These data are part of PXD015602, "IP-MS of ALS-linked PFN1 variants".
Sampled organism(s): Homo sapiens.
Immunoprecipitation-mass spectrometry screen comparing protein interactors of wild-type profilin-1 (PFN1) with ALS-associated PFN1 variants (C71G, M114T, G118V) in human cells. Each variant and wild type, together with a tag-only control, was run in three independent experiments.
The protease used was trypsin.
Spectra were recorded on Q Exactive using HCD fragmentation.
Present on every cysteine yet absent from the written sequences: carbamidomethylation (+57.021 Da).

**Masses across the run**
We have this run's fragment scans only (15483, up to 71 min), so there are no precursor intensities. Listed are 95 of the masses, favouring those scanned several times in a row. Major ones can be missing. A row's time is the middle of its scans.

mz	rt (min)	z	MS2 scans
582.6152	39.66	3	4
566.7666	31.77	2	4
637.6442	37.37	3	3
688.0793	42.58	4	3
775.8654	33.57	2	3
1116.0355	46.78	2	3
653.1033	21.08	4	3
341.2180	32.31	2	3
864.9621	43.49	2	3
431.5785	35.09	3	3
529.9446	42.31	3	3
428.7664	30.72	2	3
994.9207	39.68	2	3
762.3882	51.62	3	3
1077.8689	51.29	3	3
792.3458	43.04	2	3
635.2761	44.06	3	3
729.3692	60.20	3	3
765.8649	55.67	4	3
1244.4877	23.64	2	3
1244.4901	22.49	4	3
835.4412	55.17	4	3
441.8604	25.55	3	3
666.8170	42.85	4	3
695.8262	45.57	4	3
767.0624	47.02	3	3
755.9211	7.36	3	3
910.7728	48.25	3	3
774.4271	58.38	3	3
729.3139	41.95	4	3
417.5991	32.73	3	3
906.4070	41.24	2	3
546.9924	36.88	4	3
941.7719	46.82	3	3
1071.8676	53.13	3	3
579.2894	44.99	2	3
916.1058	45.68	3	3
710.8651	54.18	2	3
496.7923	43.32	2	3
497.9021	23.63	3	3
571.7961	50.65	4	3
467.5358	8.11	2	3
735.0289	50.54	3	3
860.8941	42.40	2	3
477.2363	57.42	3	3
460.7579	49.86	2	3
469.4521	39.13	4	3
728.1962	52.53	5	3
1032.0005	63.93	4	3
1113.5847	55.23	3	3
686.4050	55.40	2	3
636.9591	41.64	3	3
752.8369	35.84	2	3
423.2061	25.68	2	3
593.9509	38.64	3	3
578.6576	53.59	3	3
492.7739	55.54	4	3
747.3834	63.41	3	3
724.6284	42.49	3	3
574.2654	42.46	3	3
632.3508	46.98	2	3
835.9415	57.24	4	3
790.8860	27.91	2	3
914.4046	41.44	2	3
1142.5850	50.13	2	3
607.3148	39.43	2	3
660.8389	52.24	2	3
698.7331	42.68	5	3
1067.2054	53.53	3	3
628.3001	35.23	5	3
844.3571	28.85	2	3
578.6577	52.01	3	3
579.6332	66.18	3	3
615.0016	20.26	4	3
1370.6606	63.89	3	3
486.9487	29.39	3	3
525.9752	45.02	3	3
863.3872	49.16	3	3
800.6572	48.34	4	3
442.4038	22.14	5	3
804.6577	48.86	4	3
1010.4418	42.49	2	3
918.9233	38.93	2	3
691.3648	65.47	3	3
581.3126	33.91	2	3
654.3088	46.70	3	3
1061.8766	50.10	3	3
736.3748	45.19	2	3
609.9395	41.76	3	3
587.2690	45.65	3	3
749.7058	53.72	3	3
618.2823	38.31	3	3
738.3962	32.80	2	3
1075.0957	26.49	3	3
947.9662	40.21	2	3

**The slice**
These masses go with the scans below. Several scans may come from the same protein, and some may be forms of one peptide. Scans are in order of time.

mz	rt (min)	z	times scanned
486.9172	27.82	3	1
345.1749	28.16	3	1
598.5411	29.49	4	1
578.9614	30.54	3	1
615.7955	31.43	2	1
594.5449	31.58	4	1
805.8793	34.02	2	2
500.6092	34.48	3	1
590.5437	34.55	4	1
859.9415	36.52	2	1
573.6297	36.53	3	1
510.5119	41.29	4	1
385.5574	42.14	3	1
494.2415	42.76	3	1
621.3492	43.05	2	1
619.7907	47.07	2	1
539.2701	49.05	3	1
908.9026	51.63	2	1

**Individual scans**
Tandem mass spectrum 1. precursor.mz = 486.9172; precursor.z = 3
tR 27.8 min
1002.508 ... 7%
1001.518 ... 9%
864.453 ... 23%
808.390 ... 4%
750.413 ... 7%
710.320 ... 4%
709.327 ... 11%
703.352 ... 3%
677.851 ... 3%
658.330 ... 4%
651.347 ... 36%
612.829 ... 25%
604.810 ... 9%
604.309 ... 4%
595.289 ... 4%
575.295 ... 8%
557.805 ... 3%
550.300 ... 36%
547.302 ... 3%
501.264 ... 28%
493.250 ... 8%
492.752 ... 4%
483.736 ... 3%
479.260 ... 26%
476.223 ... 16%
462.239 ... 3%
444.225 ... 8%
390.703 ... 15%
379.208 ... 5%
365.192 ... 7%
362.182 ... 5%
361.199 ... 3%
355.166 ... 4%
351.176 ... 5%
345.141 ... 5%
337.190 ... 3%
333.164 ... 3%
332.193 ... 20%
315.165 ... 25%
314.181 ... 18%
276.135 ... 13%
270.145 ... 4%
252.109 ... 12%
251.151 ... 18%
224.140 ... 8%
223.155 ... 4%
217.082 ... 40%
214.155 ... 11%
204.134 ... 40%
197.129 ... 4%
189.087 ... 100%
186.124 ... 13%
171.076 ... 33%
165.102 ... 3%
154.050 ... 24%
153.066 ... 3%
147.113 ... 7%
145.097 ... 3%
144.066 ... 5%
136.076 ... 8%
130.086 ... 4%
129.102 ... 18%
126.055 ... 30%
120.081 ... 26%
Candidate: SEQLHNVTAFQGK, 99%
What each peak is: 147.113: y1, 204.134: y2, 332.193: y3, 479.260: y4, 550.300: y5, 651.347: y6, 750.413: y7, 864.453: y8, 1001.518: y9, 501.264: y9++, 557.805: y10++, 217.082: b2, 345.141: b3, 595.289: b5, 709.327: b6, 355.166: b6++, 808.390: b7, 129.102: y1-H2O, 130.086: y1-NH3, 186.124: y2-H2O, 314.181: y3-H2O, 315.165: y3-NH3, 462.239: y4-NH3, 492.752: y9-NH3++, 612.829: y11-H2O++, 189.087: a2, 223.155: LH-CO internal, 251.151: LH internal, 252.109: HN internal, 276.135: FQ internal, 351.176: HNV internal, 365.192: LHN internal, 379.208: QLH internal, 493.250: QLHN internal, 120.081: Imm-F

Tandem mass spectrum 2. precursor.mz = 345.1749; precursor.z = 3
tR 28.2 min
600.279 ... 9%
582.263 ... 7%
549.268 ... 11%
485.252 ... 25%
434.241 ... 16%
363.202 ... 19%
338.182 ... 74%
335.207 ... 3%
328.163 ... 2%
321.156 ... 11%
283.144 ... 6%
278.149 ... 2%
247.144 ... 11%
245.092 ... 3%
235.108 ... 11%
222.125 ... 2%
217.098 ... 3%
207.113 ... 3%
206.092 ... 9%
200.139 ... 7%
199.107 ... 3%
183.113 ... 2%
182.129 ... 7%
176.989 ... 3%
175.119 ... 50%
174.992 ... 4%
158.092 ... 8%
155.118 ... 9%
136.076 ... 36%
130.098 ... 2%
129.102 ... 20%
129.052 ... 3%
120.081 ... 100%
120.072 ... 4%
Candidate: KAYADFYR, 99%
What each peak is: 175.119: y1, 338.182: y2, 485.252: y3, 600.279: y4, 200.139: b2, 363.202: b3, 434.241: b4, 549.268: b5, 158.092: y1-NH3, 321.156: y2-NH3, 582.263: y4-H2O, 182.129: b2-H2O, 183.113: b2-NH3, 335.207: a3, 207.113: AY-CO internal, 235.108: AY internal, 120.081: Imm-F, 136.076: Imm-Y

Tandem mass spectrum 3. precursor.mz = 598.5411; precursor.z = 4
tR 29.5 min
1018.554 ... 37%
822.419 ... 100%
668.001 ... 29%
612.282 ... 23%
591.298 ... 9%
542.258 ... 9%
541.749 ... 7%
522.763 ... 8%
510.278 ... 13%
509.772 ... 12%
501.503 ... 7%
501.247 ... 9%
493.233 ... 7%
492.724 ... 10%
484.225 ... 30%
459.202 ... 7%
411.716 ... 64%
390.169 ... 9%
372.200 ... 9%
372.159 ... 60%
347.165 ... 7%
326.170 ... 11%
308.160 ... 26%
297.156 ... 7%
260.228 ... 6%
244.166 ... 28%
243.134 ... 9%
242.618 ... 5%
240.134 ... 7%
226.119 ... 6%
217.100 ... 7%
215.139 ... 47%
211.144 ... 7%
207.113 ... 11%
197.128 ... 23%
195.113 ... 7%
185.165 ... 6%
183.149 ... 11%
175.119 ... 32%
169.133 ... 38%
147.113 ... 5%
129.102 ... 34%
Candidate: ELM[+15.9949]PPQAGM[+15.9949]EKEPVPLQHGDR, 90%
What each peak is: 175.119: y1, 347.165: y3, 484.225: y4, 242.618: y4++, 612.282: y5, 822.419: y7, 411.716: y7++, 1018.554: y9, 509.772: y9++, 668.001: y18+++, 501.247: y18++++, 243.134: b2, 390.169: b3, 326.170: b3-CH4SO, 372.159: b3-H2O, 215.139: a2, 169.133: PV-CO internal, 183.149: PL-CO internal, 195.113: PP internal, 197.128: PV internal, 211.144: PL internal, 226.119: PQ internal, 297.156: PQA internal, 510.278: y9++ isotope

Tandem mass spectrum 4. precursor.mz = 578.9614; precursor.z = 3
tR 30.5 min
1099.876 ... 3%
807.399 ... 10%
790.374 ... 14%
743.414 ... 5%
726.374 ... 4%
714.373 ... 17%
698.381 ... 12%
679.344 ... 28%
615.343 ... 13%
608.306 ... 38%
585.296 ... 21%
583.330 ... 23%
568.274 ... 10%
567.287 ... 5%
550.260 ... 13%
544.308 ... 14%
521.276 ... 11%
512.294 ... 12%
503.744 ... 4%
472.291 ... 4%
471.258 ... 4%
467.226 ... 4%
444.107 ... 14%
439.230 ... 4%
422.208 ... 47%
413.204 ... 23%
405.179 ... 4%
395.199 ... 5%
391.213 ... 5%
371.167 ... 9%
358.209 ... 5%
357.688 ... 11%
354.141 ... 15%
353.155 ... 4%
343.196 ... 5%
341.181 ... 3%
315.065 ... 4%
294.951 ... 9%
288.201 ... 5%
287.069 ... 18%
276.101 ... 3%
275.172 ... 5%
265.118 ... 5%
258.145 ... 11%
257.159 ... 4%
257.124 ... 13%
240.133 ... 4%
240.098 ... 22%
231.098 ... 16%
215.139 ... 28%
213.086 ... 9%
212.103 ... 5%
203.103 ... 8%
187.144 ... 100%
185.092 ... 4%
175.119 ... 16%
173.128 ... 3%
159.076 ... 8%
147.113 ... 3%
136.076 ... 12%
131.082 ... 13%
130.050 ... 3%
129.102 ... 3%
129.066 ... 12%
Candidate: TIQQNITEQASVM[+15.9949]QK, 99%
What each peak is: 147.113: y1, 275.172: y2, 422.208: y3, 521.276: y4, 608.306: y5, 679.344: y6, 807.399: y7, 215.139: b2, 343.196: b3, 471.258: b4, 585.296: b5, 698.381: b6, 129.102: y1-H2O, 257.159: y2-H2O, 258.145: y2-NH3, 358.209: y3-CH4SO, 405.179: y3-NH3, 544.308: y5-CH4SO, 615.343: y6-CH4SO, 790.374: y7-NH3, 395.199: y7-H2O++, 567.287: b5-H2O, 568.274: b5-NH3, 187.144: a2, 131.082: AS-CO internal, 159.076: AS internal, 203.103: TE-CO internal, 213.086: TE-H2O internal, 231.098: TE internal, 257.124: QQ internal, 276.101: M[+15.9949]Q internal, 371.167: QQN internal

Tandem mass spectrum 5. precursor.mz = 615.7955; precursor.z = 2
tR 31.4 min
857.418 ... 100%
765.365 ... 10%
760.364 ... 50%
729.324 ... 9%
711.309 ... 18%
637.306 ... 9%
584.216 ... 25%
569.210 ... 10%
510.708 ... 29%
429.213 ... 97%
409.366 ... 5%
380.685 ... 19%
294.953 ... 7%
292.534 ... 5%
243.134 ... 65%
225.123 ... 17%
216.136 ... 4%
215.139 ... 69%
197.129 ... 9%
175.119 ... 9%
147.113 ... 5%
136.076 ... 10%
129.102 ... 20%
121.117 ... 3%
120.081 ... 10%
Candidate: ELMPPQAGMEK, 90%
What each peak is: 147.113: y1, 760.364: y7, 380.685: y7++, 857.418: y8, 429.213: y8++, 243.134: b2, 129.102: y1-H2O, 225.123: b2-H2O, 215.139: a2

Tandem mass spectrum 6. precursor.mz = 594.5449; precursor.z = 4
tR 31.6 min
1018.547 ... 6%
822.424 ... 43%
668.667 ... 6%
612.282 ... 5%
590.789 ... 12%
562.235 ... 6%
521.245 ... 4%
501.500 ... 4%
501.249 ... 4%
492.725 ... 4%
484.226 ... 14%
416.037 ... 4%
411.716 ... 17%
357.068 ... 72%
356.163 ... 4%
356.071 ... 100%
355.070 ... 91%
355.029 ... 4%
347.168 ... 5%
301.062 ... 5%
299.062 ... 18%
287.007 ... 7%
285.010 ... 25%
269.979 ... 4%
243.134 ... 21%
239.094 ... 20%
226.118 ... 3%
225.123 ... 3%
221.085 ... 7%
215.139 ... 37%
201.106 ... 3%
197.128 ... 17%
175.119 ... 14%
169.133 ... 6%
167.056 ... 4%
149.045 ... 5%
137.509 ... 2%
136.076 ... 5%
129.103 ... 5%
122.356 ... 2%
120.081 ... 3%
Compared with scan 3, this peptide measures about 15.98 Da lighter. Shared peaks include that scan's y1, y3, y4, y5, y7, y7++, y9 and y18++++.
Candidate: ELMPPQAGM[+15.9949]EKEPVPLQHGDR, 85%
What each peak is: 175.119: y1, 347.168: y3, 484.226: y4, 612.282: y5, 822.424: y7, 411.716: y7++, 1018.547: y9, 501.249: y18++++, 243.134: b2, 225.123: b2-H2O, 356.163: b3-H2O, 215.139: a2, 501.500: y18++++ isotope

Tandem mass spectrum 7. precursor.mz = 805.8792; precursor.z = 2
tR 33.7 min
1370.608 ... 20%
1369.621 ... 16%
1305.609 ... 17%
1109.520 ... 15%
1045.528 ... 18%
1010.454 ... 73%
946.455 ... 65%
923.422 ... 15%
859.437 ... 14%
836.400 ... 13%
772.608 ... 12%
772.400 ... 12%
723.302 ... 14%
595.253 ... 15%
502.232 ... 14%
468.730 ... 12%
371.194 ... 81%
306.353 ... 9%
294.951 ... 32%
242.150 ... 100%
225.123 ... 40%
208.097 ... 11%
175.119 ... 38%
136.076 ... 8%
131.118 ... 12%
Candidate: LQEMVSSIQASM[+15.9949]DR, 99%
What each peak is: 175.119: y1, 595.253: y5, 723.302: y6, 836.400: y7, 923.422: y8, 1010.454: y9, 1109.520: y10, 1369.621: y12, 242.150: b2, 371.194: b3, 502.232: b4, 946.455: y9-CH4SO, 1045.528: y10-CH4SO, 1305.609: y12-CH4SO, 225.123: b2-NH3

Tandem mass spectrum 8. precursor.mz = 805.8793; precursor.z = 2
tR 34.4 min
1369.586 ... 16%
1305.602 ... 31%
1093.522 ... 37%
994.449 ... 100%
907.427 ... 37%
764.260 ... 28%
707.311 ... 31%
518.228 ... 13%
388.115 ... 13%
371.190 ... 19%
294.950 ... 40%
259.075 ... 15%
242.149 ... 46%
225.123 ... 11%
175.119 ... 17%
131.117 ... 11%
The same precursor as scan 7. A modification may sit on another residue here, which would move the fragments between the two sites. Shared peaks include scan 7's b2, b3 and y1.
Candidate: LQEM[+15.9949]VSSIQASMDR, 99%
What each peak is: 175.119: y1, 707.311: y6, 907.427: y8, 994.449: y9, 1093.522: y10, 1369.586: y12, 242.149: b2, 371.190: b3, 518.228: b4, 1305.602: y12-CH4SO, 225.123: b2-NH3

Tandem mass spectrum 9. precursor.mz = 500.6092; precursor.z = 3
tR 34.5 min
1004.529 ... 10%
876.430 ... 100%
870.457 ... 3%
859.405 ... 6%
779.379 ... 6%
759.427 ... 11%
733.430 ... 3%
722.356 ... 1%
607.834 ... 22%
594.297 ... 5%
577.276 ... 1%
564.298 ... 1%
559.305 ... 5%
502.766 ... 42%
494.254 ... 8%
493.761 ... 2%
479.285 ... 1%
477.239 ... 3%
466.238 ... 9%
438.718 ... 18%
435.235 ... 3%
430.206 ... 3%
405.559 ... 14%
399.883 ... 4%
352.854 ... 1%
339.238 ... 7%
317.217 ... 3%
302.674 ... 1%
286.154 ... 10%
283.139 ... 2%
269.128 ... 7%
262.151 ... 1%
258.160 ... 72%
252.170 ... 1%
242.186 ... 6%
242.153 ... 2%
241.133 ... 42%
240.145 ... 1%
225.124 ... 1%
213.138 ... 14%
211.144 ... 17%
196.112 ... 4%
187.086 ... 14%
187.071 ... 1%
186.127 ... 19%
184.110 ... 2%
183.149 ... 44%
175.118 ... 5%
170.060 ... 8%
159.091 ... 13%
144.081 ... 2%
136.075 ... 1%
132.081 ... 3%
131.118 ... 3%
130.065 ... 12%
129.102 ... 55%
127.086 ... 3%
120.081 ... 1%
Candidate: WVPIKPGQQGFSR, 99%
What each peak is: 175.118: y1, 262.151: y2, 466.238: y4, 594.297: y5, 722.356: y6, 779.379: y7, 876.430: y8, 438.718: y8++, 1004.529: y9, 502.766: y9++, 559.305: y10++, 607.834: y11++, 405.559: y11+++, 286.154: b2, 577.276: y5-NH3, 859.405: y8-NH3, 430.206: y8-NH3++, 493.761: y9-H2O++, 494.254: y9-NH3++, 258.160: a2, 183.149: PI-CO internal, 211.144: PI internal, 242.186: IK internal, 283.139: PGQ internal, 339.238: PIK internal, 120.081: Imm-F, 159.091: Imm-W

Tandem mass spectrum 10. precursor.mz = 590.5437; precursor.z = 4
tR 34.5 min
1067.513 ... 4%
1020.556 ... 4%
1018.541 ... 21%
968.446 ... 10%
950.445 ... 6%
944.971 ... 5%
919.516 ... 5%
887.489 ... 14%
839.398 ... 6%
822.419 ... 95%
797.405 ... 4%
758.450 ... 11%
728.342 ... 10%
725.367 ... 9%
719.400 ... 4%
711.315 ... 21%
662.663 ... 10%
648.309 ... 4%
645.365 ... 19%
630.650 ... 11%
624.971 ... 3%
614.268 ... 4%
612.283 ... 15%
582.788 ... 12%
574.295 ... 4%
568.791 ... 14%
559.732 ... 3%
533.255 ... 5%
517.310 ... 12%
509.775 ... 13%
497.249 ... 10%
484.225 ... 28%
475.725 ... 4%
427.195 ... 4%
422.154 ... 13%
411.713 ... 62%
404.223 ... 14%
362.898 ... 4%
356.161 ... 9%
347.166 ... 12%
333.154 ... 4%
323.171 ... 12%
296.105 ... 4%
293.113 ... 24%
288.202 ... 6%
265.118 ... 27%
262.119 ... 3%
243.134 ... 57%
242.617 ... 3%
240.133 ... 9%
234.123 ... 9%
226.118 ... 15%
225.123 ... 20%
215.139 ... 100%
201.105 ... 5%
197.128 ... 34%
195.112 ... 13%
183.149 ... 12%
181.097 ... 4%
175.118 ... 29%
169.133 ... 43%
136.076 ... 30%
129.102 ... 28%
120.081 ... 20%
Compared with scan 6, the neutral mass is about 16.00 Da lighter. Shared peaks include scan 6's b2, y1, y3, y4, y5, y7, y7++ and y9. Moved by the same mass, divided by the ion's charge: scan 6's y18++++ to 497.249.
Candidate: ELMPPQAGMEKEPVPLQHGDR, 99%
What each peak is: 175.118: y1, 347.166: y3, 484.225: y4, 242.617: y4++, 612.283: y5, 725.367: y6, 822.419: y7, 411.713: y7++, 1018.541: y9, 509.775: y9++, 574.295: y10++, 944.971: y17++, 662.663: y18+++, 497.249: y18++++, 243.134: b2, 225.123: b2-H2O, 356.161: b3-H2O, 215.139: a2, 169.133: PV-CO internal, 195.112: PP internal, 197.128: PV internal, 226.118: PQ internal, 323.171: PPQ internal, 648.309: PLQHGD internal
Likely interfering peptide: YEELQITAGR [z=2] - 293.113: b2, 404.223: y4, 422.154: b3, 517.310: y5, 645.365: y6, 758.450: y7, 887.489: y8

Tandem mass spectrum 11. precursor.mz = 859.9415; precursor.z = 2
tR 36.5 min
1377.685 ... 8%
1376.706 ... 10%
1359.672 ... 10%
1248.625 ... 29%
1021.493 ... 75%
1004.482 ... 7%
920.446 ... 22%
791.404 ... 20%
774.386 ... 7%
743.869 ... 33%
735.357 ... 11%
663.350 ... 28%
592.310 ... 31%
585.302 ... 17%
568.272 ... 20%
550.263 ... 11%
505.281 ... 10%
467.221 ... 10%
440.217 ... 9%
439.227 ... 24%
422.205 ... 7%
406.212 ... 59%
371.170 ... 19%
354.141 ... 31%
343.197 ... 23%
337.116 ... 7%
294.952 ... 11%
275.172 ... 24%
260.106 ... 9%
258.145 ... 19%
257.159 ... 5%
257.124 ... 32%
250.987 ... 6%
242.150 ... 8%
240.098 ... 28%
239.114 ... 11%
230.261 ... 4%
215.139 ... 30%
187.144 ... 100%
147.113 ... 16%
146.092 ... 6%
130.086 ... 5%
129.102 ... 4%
Against scan 4, the neutral mass is about 15.99 Da lighter. Shared peaks include that scan's b2, b3, b5, y1 and y2. Shifted by that mass: that scan's y3 to 406.212, y4 to 505.281, y5 to 592.310, y6 to 663.350, y7 to 791.404.
Candidate: TIQQNITEQASVMQK, 99%
What each peak is: 147.113: y1, 275.172: y2, 406.212: y3, 505.281: y4, 592.310: y5, 663.350: y6, 791.404: y7, 920.446: y8, 1021.493: y9, 1248.625: y11, 215.139: b2, 343.197: b3, 585.302: b5, 129.102: y1-H2O, 130.086: y1-NH3, 257.159: y2-H2O, 258.145: y2-NH3, 774.386: y7-NH3, 1004.482: y9-NH3, 1359.672: y12-NH3, 743.869: y13-H2O++, 568.272: b5-NH3, 187.144: a2, 242.150: IQ internal, 257.124: QQ internal, 260.106: MQ internal, 371.170: QQN internal

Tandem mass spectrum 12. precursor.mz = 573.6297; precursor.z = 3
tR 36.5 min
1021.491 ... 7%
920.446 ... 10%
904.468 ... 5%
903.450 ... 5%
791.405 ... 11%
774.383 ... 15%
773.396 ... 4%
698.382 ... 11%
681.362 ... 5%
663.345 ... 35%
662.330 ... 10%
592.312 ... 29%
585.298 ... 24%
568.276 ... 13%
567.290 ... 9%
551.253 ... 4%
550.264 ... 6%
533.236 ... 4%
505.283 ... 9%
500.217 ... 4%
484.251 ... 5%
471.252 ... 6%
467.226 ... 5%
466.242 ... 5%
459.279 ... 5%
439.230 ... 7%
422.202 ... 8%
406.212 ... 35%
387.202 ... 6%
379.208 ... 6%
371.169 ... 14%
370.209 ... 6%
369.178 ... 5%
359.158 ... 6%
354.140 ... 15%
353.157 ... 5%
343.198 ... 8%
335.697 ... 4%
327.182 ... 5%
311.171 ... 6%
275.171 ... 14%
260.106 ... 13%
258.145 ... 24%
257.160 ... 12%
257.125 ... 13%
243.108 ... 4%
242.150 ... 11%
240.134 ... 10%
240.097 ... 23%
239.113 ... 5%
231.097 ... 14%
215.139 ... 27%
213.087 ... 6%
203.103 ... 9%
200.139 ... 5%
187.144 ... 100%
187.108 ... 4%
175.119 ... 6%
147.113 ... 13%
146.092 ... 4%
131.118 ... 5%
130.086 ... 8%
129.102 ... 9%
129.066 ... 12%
Same neutral mass as scan 11, in a different charge state and at about the same time. Recurring here: that scan's y2, y3, y4, y5, y6, y7, y8 and y9.
Candidate: TIQQNITEQASVMQK, 99%
What each peak is: 147.113: y1, 275.171: y2, 406.212: y3, 505.283: y4, 592.312: y5, 663.345: y6, 791.405: y7, 920.446: y8, 1021.491: y9, 215.139: b2, 343.198: b3, 471.252: b4, 585.298: b5, 698.382: b6, 129.102: y1-H2O, 130.086: y1-NH3, 257.160: y2-H2O, 258.145: y2-NH3, 773.396: y7-H2O, 774.383: y7-NH3, 387.202: y7-H2O++, 567.290: b5-H2O, 568.276: b5-NH3, 681.362: b6-NH3, 187.144: a2, 187.108: SV internal, 203.103: TE-CO internal, 213.087: TE-H2O internal, 231.097: TE internal, 242.150: IQ internal, 243.108: QN internal, 257.125: QQ internal, 260.106: MQ internal, 359.158: TEQ internal, 370.209: IQQ internal, 371.169: QQN internal, 484.251: IQQN internal

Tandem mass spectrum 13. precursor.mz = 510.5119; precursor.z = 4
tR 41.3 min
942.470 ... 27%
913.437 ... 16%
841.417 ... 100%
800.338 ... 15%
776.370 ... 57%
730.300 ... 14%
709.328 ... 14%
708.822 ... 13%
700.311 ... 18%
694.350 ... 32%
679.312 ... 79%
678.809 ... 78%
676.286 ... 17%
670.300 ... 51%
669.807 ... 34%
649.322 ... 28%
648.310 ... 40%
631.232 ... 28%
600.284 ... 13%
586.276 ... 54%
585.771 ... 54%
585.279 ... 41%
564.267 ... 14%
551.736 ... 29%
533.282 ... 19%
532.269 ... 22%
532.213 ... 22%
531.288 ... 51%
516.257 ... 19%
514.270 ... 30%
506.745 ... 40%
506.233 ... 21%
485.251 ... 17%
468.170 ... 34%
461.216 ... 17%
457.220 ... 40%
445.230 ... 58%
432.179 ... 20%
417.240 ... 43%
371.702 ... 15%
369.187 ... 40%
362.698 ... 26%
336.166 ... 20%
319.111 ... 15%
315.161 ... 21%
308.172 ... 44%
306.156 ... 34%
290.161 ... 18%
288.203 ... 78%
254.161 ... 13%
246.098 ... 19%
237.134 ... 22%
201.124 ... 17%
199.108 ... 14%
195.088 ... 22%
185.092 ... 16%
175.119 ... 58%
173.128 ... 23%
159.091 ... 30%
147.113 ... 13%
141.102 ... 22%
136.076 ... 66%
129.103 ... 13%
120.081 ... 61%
Candidate: HGIHPSLVADVHQYFYR, 99%
What each peak is: 175.119: y1, 485.251: y3, 648.310: y4, 776.370: y5, 913.437: y6, 457.220: y6++, 506.745: y7++, 564.267: y8++, 649.322: y10++, 532.269: y13+++, 195.088: b2, 308.172: b3, 445.230: b4, 315.161: b6++, 371.702: b7++, 514.270: b10++, 942.470: y16-H2O++, 290.161: b3-H2O, 306.156: b6-H2O++, 362.698: b7-H2O++, 120.081: Imm-F, 136.076: Imm-Y

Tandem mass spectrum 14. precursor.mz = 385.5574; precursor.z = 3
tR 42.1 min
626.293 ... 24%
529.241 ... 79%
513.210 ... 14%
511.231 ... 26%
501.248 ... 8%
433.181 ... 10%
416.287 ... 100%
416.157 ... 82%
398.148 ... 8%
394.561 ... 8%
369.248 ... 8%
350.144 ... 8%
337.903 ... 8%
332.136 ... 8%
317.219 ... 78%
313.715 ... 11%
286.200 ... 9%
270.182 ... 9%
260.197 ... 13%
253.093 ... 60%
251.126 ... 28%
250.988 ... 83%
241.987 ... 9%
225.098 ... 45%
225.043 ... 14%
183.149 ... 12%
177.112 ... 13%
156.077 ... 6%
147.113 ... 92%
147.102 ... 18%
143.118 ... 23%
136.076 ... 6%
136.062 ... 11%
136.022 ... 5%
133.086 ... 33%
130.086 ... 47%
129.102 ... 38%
Candidate: N[+0.9840]HYIPLVGIK, 99%
What each peak is: 147.113: y1, 260.197: y2, 317.219: y3, 416.287: y4, 313.715: y6++, 253.093: b2, 416.157: b3, 529.241: b4, 626.293: b5, 129.102: y1-H2O, 130.086: y1-NH3, 398.148: b3-H2O, 511.231: b4-H2O, 225.098: a2, 501.248: a4, 270.182: LVG internal, 136.076: Imm-Y

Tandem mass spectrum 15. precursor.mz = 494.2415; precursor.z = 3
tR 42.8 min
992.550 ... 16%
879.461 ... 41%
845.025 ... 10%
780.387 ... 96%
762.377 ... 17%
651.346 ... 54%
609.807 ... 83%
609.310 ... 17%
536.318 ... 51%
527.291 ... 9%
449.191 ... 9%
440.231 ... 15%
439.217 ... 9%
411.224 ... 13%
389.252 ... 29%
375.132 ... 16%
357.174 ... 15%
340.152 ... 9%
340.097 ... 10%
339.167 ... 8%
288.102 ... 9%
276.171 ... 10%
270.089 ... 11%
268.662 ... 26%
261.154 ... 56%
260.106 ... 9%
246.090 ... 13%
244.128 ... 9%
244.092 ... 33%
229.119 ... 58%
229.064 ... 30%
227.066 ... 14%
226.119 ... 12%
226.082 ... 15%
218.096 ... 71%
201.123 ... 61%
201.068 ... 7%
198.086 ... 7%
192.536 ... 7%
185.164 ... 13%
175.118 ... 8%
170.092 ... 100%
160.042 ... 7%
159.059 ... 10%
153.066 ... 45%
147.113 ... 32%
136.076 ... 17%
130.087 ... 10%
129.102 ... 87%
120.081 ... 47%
Candidate: NMQDLVEDFKNK, 99%
What each peak is: 147.113: y1, 261.154: y2, 389.252: y3, 536.318: y4, 268.662: y4++, 651.346: y5, 780.387: y6, 879.461: y7, 440.231: y7++, 992.550: y8, 246.090: b2, 129.102: y1-H2O, 130.087: y1-NH3, 244.128: y2-NH3, 762.377: y6-H2O, 609.310: y10-H2O++, 609.807: y10-NH3++, 229.064: b2-NH3, 218.096: a2, 201.123: DL-CO internal, 229.119: DL internal, 244.092: QD internal, 260.106: MQ internal, 276.171: FK internal, 357.174: QDL internal, 375.132: MQD internal, 120.081: Imm-F

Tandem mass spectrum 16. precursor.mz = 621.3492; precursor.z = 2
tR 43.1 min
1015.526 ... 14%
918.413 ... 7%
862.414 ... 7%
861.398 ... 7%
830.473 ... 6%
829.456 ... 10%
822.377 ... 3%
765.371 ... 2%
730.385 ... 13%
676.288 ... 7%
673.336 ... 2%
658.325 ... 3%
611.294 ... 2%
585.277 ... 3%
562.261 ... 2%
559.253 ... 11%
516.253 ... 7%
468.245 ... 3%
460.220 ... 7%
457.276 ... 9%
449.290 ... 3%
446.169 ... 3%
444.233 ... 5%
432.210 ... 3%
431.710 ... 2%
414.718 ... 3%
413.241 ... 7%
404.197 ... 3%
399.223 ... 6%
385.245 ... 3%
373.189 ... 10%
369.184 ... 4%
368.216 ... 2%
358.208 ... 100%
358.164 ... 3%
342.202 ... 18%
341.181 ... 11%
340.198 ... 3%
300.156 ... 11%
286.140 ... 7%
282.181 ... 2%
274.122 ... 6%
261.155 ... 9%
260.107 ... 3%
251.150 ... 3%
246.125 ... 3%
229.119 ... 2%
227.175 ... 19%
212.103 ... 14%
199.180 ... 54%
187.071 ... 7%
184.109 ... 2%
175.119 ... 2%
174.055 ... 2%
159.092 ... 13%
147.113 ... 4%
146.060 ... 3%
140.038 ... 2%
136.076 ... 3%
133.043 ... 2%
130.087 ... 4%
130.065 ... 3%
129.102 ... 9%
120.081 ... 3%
Candidate: LLDAVCLVPNK, 99%
What each peak is: 147.113: y1, 261.155: y2, 358.208: y3, 457.276: y4, 730.385: y6, 829.456: y7, 1015.526: y9, 227.175: b2, 342.202: b3, 413.241: b4, 129.102: y1-H2O, 130.087: y1-NH3, 340.198: y3-H2O, 341.181: y3-NH3, 199.180: a2, 385.245: a4, 184.109: PN-CO internal, 187.071: DA internal, 212.103: PN internal, 229.119: LD internal, 246.125: CL-CO internal, 260.107: VC internal, 274.122: CL internal, 286.140: DAV internal, 300.156: LDA internal, 373.189: VCL internal, 399.223: LDAV internal, 446.169: DAVC internal, 133.043: Imm-C(cam)

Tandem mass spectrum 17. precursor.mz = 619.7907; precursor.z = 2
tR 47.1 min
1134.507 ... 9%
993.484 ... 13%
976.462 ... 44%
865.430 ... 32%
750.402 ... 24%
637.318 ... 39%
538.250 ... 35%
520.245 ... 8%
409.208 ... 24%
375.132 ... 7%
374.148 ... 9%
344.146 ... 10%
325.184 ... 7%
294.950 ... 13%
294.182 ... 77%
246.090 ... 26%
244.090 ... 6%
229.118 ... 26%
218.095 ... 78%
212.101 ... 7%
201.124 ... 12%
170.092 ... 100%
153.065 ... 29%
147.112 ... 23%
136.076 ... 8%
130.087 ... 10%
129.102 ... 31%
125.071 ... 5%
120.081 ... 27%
Against scan 15, the neutral mass is about 242.14 Da lighter. Recurring here: scan 15's b2 and y1. Shifted by that mass: scan 15's y4 to 294.182 (y2 here), y5 to 409.208 (y3 here), y6 to 538.250 (y4 here), y7 to 637.318 (y5 here), y8 to 750.402 (y6 here).
Candidate: NMQDLVEDFK, 99%
What each peak is: 147.112: y1, 294.182: y2, 409.208: y3, 538.250: y4, 637.318: y5, 750.402: y6, 865.430: y7, 993.484: y8, 246.090: b2, 374.148: b3, 129.102: y1-H2O, 130.087: y1-NH3, 976.462: y8-NH3, 218.095: a2, 201.124: DL-CO internal, 229.118: DL internal, 244.090: QD internal, 344.146: VED internal, 375.132: MQD internal, 120.081: Imm-F

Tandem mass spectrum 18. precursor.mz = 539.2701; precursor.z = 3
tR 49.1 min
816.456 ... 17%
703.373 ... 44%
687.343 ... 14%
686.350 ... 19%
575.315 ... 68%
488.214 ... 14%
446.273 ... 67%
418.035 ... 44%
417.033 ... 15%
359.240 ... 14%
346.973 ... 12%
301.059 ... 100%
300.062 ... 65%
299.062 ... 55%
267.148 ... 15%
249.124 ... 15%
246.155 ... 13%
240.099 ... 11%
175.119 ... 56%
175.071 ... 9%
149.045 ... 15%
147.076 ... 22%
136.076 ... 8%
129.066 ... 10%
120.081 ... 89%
Candidate: SSTTFFELQESIAR, 99%
What each peak is: 175.119: y1, 246.155: y2, 359.240: y3, 446.273: y4, 575.315: y5, 703.373: y6, 816.456: y7, 175.071: b2, 686.350: y6-NH3, 147.076: a2, 249.124: TF internal, 120.081: Imm-F

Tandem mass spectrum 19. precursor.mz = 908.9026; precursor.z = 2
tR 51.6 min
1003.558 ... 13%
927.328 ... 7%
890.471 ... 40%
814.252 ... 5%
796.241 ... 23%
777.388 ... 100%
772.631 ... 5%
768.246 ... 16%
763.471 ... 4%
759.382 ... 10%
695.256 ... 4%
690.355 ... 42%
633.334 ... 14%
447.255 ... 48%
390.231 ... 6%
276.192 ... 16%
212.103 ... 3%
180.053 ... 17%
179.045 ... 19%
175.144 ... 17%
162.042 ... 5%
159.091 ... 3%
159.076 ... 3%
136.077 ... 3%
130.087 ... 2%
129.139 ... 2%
Candidate: DEDMLCYLM[+15.9949]NLEVR, 55%
What each peak is: 777.388: y6, 890.471: y7, 927.328: b7, 759.382: y6-H2O, 136.077: Imm-Y

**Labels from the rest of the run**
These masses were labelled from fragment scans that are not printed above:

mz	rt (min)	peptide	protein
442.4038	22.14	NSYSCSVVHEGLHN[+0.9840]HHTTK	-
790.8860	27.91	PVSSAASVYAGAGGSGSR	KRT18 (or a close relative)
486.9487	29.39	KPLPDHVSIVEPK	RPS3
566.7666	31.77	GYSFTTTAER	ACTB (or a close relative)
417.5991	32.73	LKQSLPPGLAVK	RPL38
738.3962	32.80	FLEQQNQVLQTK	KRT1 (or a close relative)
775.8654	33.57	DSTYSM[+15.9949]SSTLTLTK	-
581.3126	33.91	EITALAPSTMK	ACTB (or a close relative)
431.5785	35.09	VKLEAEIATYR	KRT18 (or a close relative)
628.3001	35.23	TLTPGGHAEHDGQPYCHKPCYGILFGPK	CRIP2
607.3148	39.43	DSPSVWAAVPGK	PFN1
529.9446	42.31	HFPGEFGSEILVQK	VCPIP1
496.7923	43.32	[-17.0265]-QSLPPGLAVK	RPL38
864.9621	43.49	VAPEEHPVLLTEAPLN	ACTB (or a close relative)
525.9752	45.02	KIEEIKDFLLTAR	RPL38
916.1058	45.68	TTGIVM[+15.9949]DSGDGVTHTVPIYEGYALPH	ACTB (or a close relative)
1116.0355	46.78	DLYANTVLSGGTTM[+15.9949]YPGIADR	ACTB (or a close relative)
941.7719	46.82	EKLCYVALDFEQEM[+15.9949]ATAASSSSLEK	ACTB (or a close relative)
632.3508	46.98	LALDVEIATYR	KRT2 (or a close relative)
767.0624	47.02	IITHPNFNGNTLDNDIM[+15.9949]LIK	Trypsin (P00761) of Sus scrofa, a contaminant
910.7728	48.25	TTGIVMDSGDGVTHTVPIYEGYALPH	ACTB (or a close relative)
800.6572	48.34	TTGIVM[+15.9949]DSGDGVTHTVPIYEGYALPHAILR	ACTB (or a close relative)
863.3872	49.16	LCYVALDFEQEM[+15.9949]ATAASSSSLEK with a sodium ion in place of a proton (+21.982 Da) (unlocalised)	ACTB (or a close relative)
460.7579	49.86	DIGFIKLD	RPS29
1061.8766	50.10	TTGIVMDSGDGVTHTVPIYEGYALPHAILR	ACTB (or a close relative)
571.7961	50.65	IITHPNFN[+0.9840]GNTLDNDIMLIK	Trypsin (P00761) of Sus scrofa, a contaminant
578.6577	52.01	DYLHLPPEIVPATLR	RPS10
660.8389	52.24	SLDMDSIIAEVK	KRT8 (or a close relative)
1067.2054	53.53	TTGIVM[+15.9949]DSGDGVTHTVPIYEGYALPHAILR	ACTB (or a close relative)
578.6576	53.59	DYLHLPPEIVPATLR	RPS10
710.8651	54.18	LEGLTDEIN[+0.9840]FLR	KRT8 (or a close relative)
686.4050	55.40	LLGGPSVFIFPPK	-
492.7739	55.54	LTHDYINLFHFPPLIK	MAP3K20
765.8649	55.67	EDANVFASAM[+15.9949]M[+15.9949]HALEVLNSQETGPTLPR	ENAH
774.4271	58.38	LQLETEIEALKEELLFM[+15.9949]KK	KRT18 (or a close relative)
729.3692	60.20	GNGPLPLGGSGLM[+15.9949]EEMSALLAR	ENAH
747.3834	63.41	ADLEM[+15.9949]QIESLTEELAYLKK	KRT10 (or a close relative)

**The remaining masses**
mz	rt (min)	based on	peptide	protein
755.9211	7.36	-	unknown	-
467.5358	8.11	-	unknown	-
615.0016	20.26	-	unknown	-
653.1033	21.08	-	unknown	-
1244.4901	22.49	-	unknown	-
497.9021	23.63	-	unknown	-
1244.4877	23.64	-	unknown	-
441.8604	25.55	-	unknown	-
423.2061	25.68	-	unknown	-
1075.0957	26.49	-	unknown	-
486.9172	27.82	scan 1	SEQLHNVTAFQGK	VCPIP1
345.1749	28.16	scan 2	KAYADFYR	COX6C
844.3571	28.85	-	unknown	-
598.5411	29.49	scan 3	ELM[+15.9949]PPQAGM[+15.9949]EKEPVPLQHGDR	VCPIP1
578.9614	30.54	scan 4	TIQQNITEQASVM[+15.9949]QK	VCPIP1
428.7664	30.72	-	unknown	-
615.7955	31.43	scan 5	ELMPPQAGMEK	VCPIP1
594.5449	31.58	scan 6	ELMPPQAGM[+15.9949]EKEPVPLQHGDR	VCPIP1
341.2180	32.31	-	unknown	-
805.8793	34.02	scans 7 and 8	LQEMVSSIQASM[+15.9949]DR	VCPIP1
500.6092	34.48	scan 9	WVPIKPGQQGFSR	EVL
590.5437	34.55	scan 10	ELMPPQAGMEKEPVPLQHGDR	VCPIP1
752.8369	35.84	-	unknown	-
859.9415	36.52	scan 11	TIQQNITEQASVMQK	VCPIP1
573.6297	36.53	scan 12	TIQQNITEQASVMQK	VCPIP1
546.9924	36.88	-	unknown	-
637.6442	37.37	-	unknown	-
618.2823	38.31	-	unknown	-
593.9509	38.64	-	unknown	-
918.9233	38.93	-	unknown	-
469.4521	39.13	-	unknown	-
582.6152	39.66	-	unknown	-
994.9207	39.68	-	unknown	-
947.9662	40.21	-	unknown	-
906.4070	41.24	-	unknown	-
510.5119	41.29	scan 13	HGIHPSLVADVHQYFYR	VCPIP1
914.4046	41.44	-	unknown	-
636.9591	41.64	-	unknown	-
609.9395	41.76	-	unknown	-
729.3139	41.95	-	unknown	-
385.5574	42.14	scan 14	N[+0.9840]HYIPLVGIK	VCPIP1
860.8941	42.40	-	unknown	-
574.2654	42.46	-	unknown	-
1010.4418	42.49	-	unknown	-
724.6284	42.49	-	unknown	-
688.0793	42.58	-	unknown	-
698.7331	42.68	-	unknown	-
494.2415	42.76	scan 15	NMQDLVEDFKNK	KRT5 (or a close relative)
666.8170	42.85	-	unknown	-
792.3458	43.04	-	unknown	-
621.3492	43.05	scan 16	LLDAVCLVPNK	TEX30
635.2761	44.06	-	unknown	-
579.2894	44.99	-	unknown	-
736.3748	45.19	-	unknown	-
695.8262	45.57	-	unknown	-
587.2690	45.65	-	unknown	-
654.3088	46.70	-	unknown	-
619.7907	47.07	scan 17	NMQDLVEDFK	KRT5 (or a close relative)
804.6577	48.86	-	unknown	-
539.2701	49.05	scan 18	SSTTFFELQESIAR	VCPIP1
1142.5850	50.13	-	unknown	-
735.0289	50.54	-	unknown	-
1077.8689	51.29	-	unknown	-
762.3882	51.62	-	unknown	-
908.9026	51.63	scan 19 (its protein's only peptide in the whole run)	DEDMLCYLM[+15.9949]NLEVR (uncertain)	TSPY26P, if the peptide is right (rests on one peptide)
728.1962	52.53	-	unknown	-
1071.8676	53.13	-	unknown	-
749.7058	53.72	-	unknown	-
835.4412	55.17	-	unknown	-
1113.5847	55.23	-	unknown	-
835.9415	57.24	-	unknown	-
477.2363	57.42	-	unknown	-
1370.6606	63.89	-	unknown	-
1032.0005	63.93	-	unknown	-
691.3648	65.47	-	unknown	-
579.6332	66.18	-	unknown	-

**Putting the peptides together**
- Scans 1, 3, 4, 5, 6, 7, 8, 10, 11, 12, 13, 14 and 18: 8 peptides of Deubiquitinating protein VCPIP1 (VCPIP1, Q96JH7). These scans cover residues 353-362, 425-441, 715-729, 793-806, 825-845, 1016-1028 and 1109-1122 of its 1222 residues.
- Scans 15 and 17: 2 peptides of Keratin, type II cytoskeletal 5 (KRT5, P13647). These scans cover residues 246-257 of its 590 residues.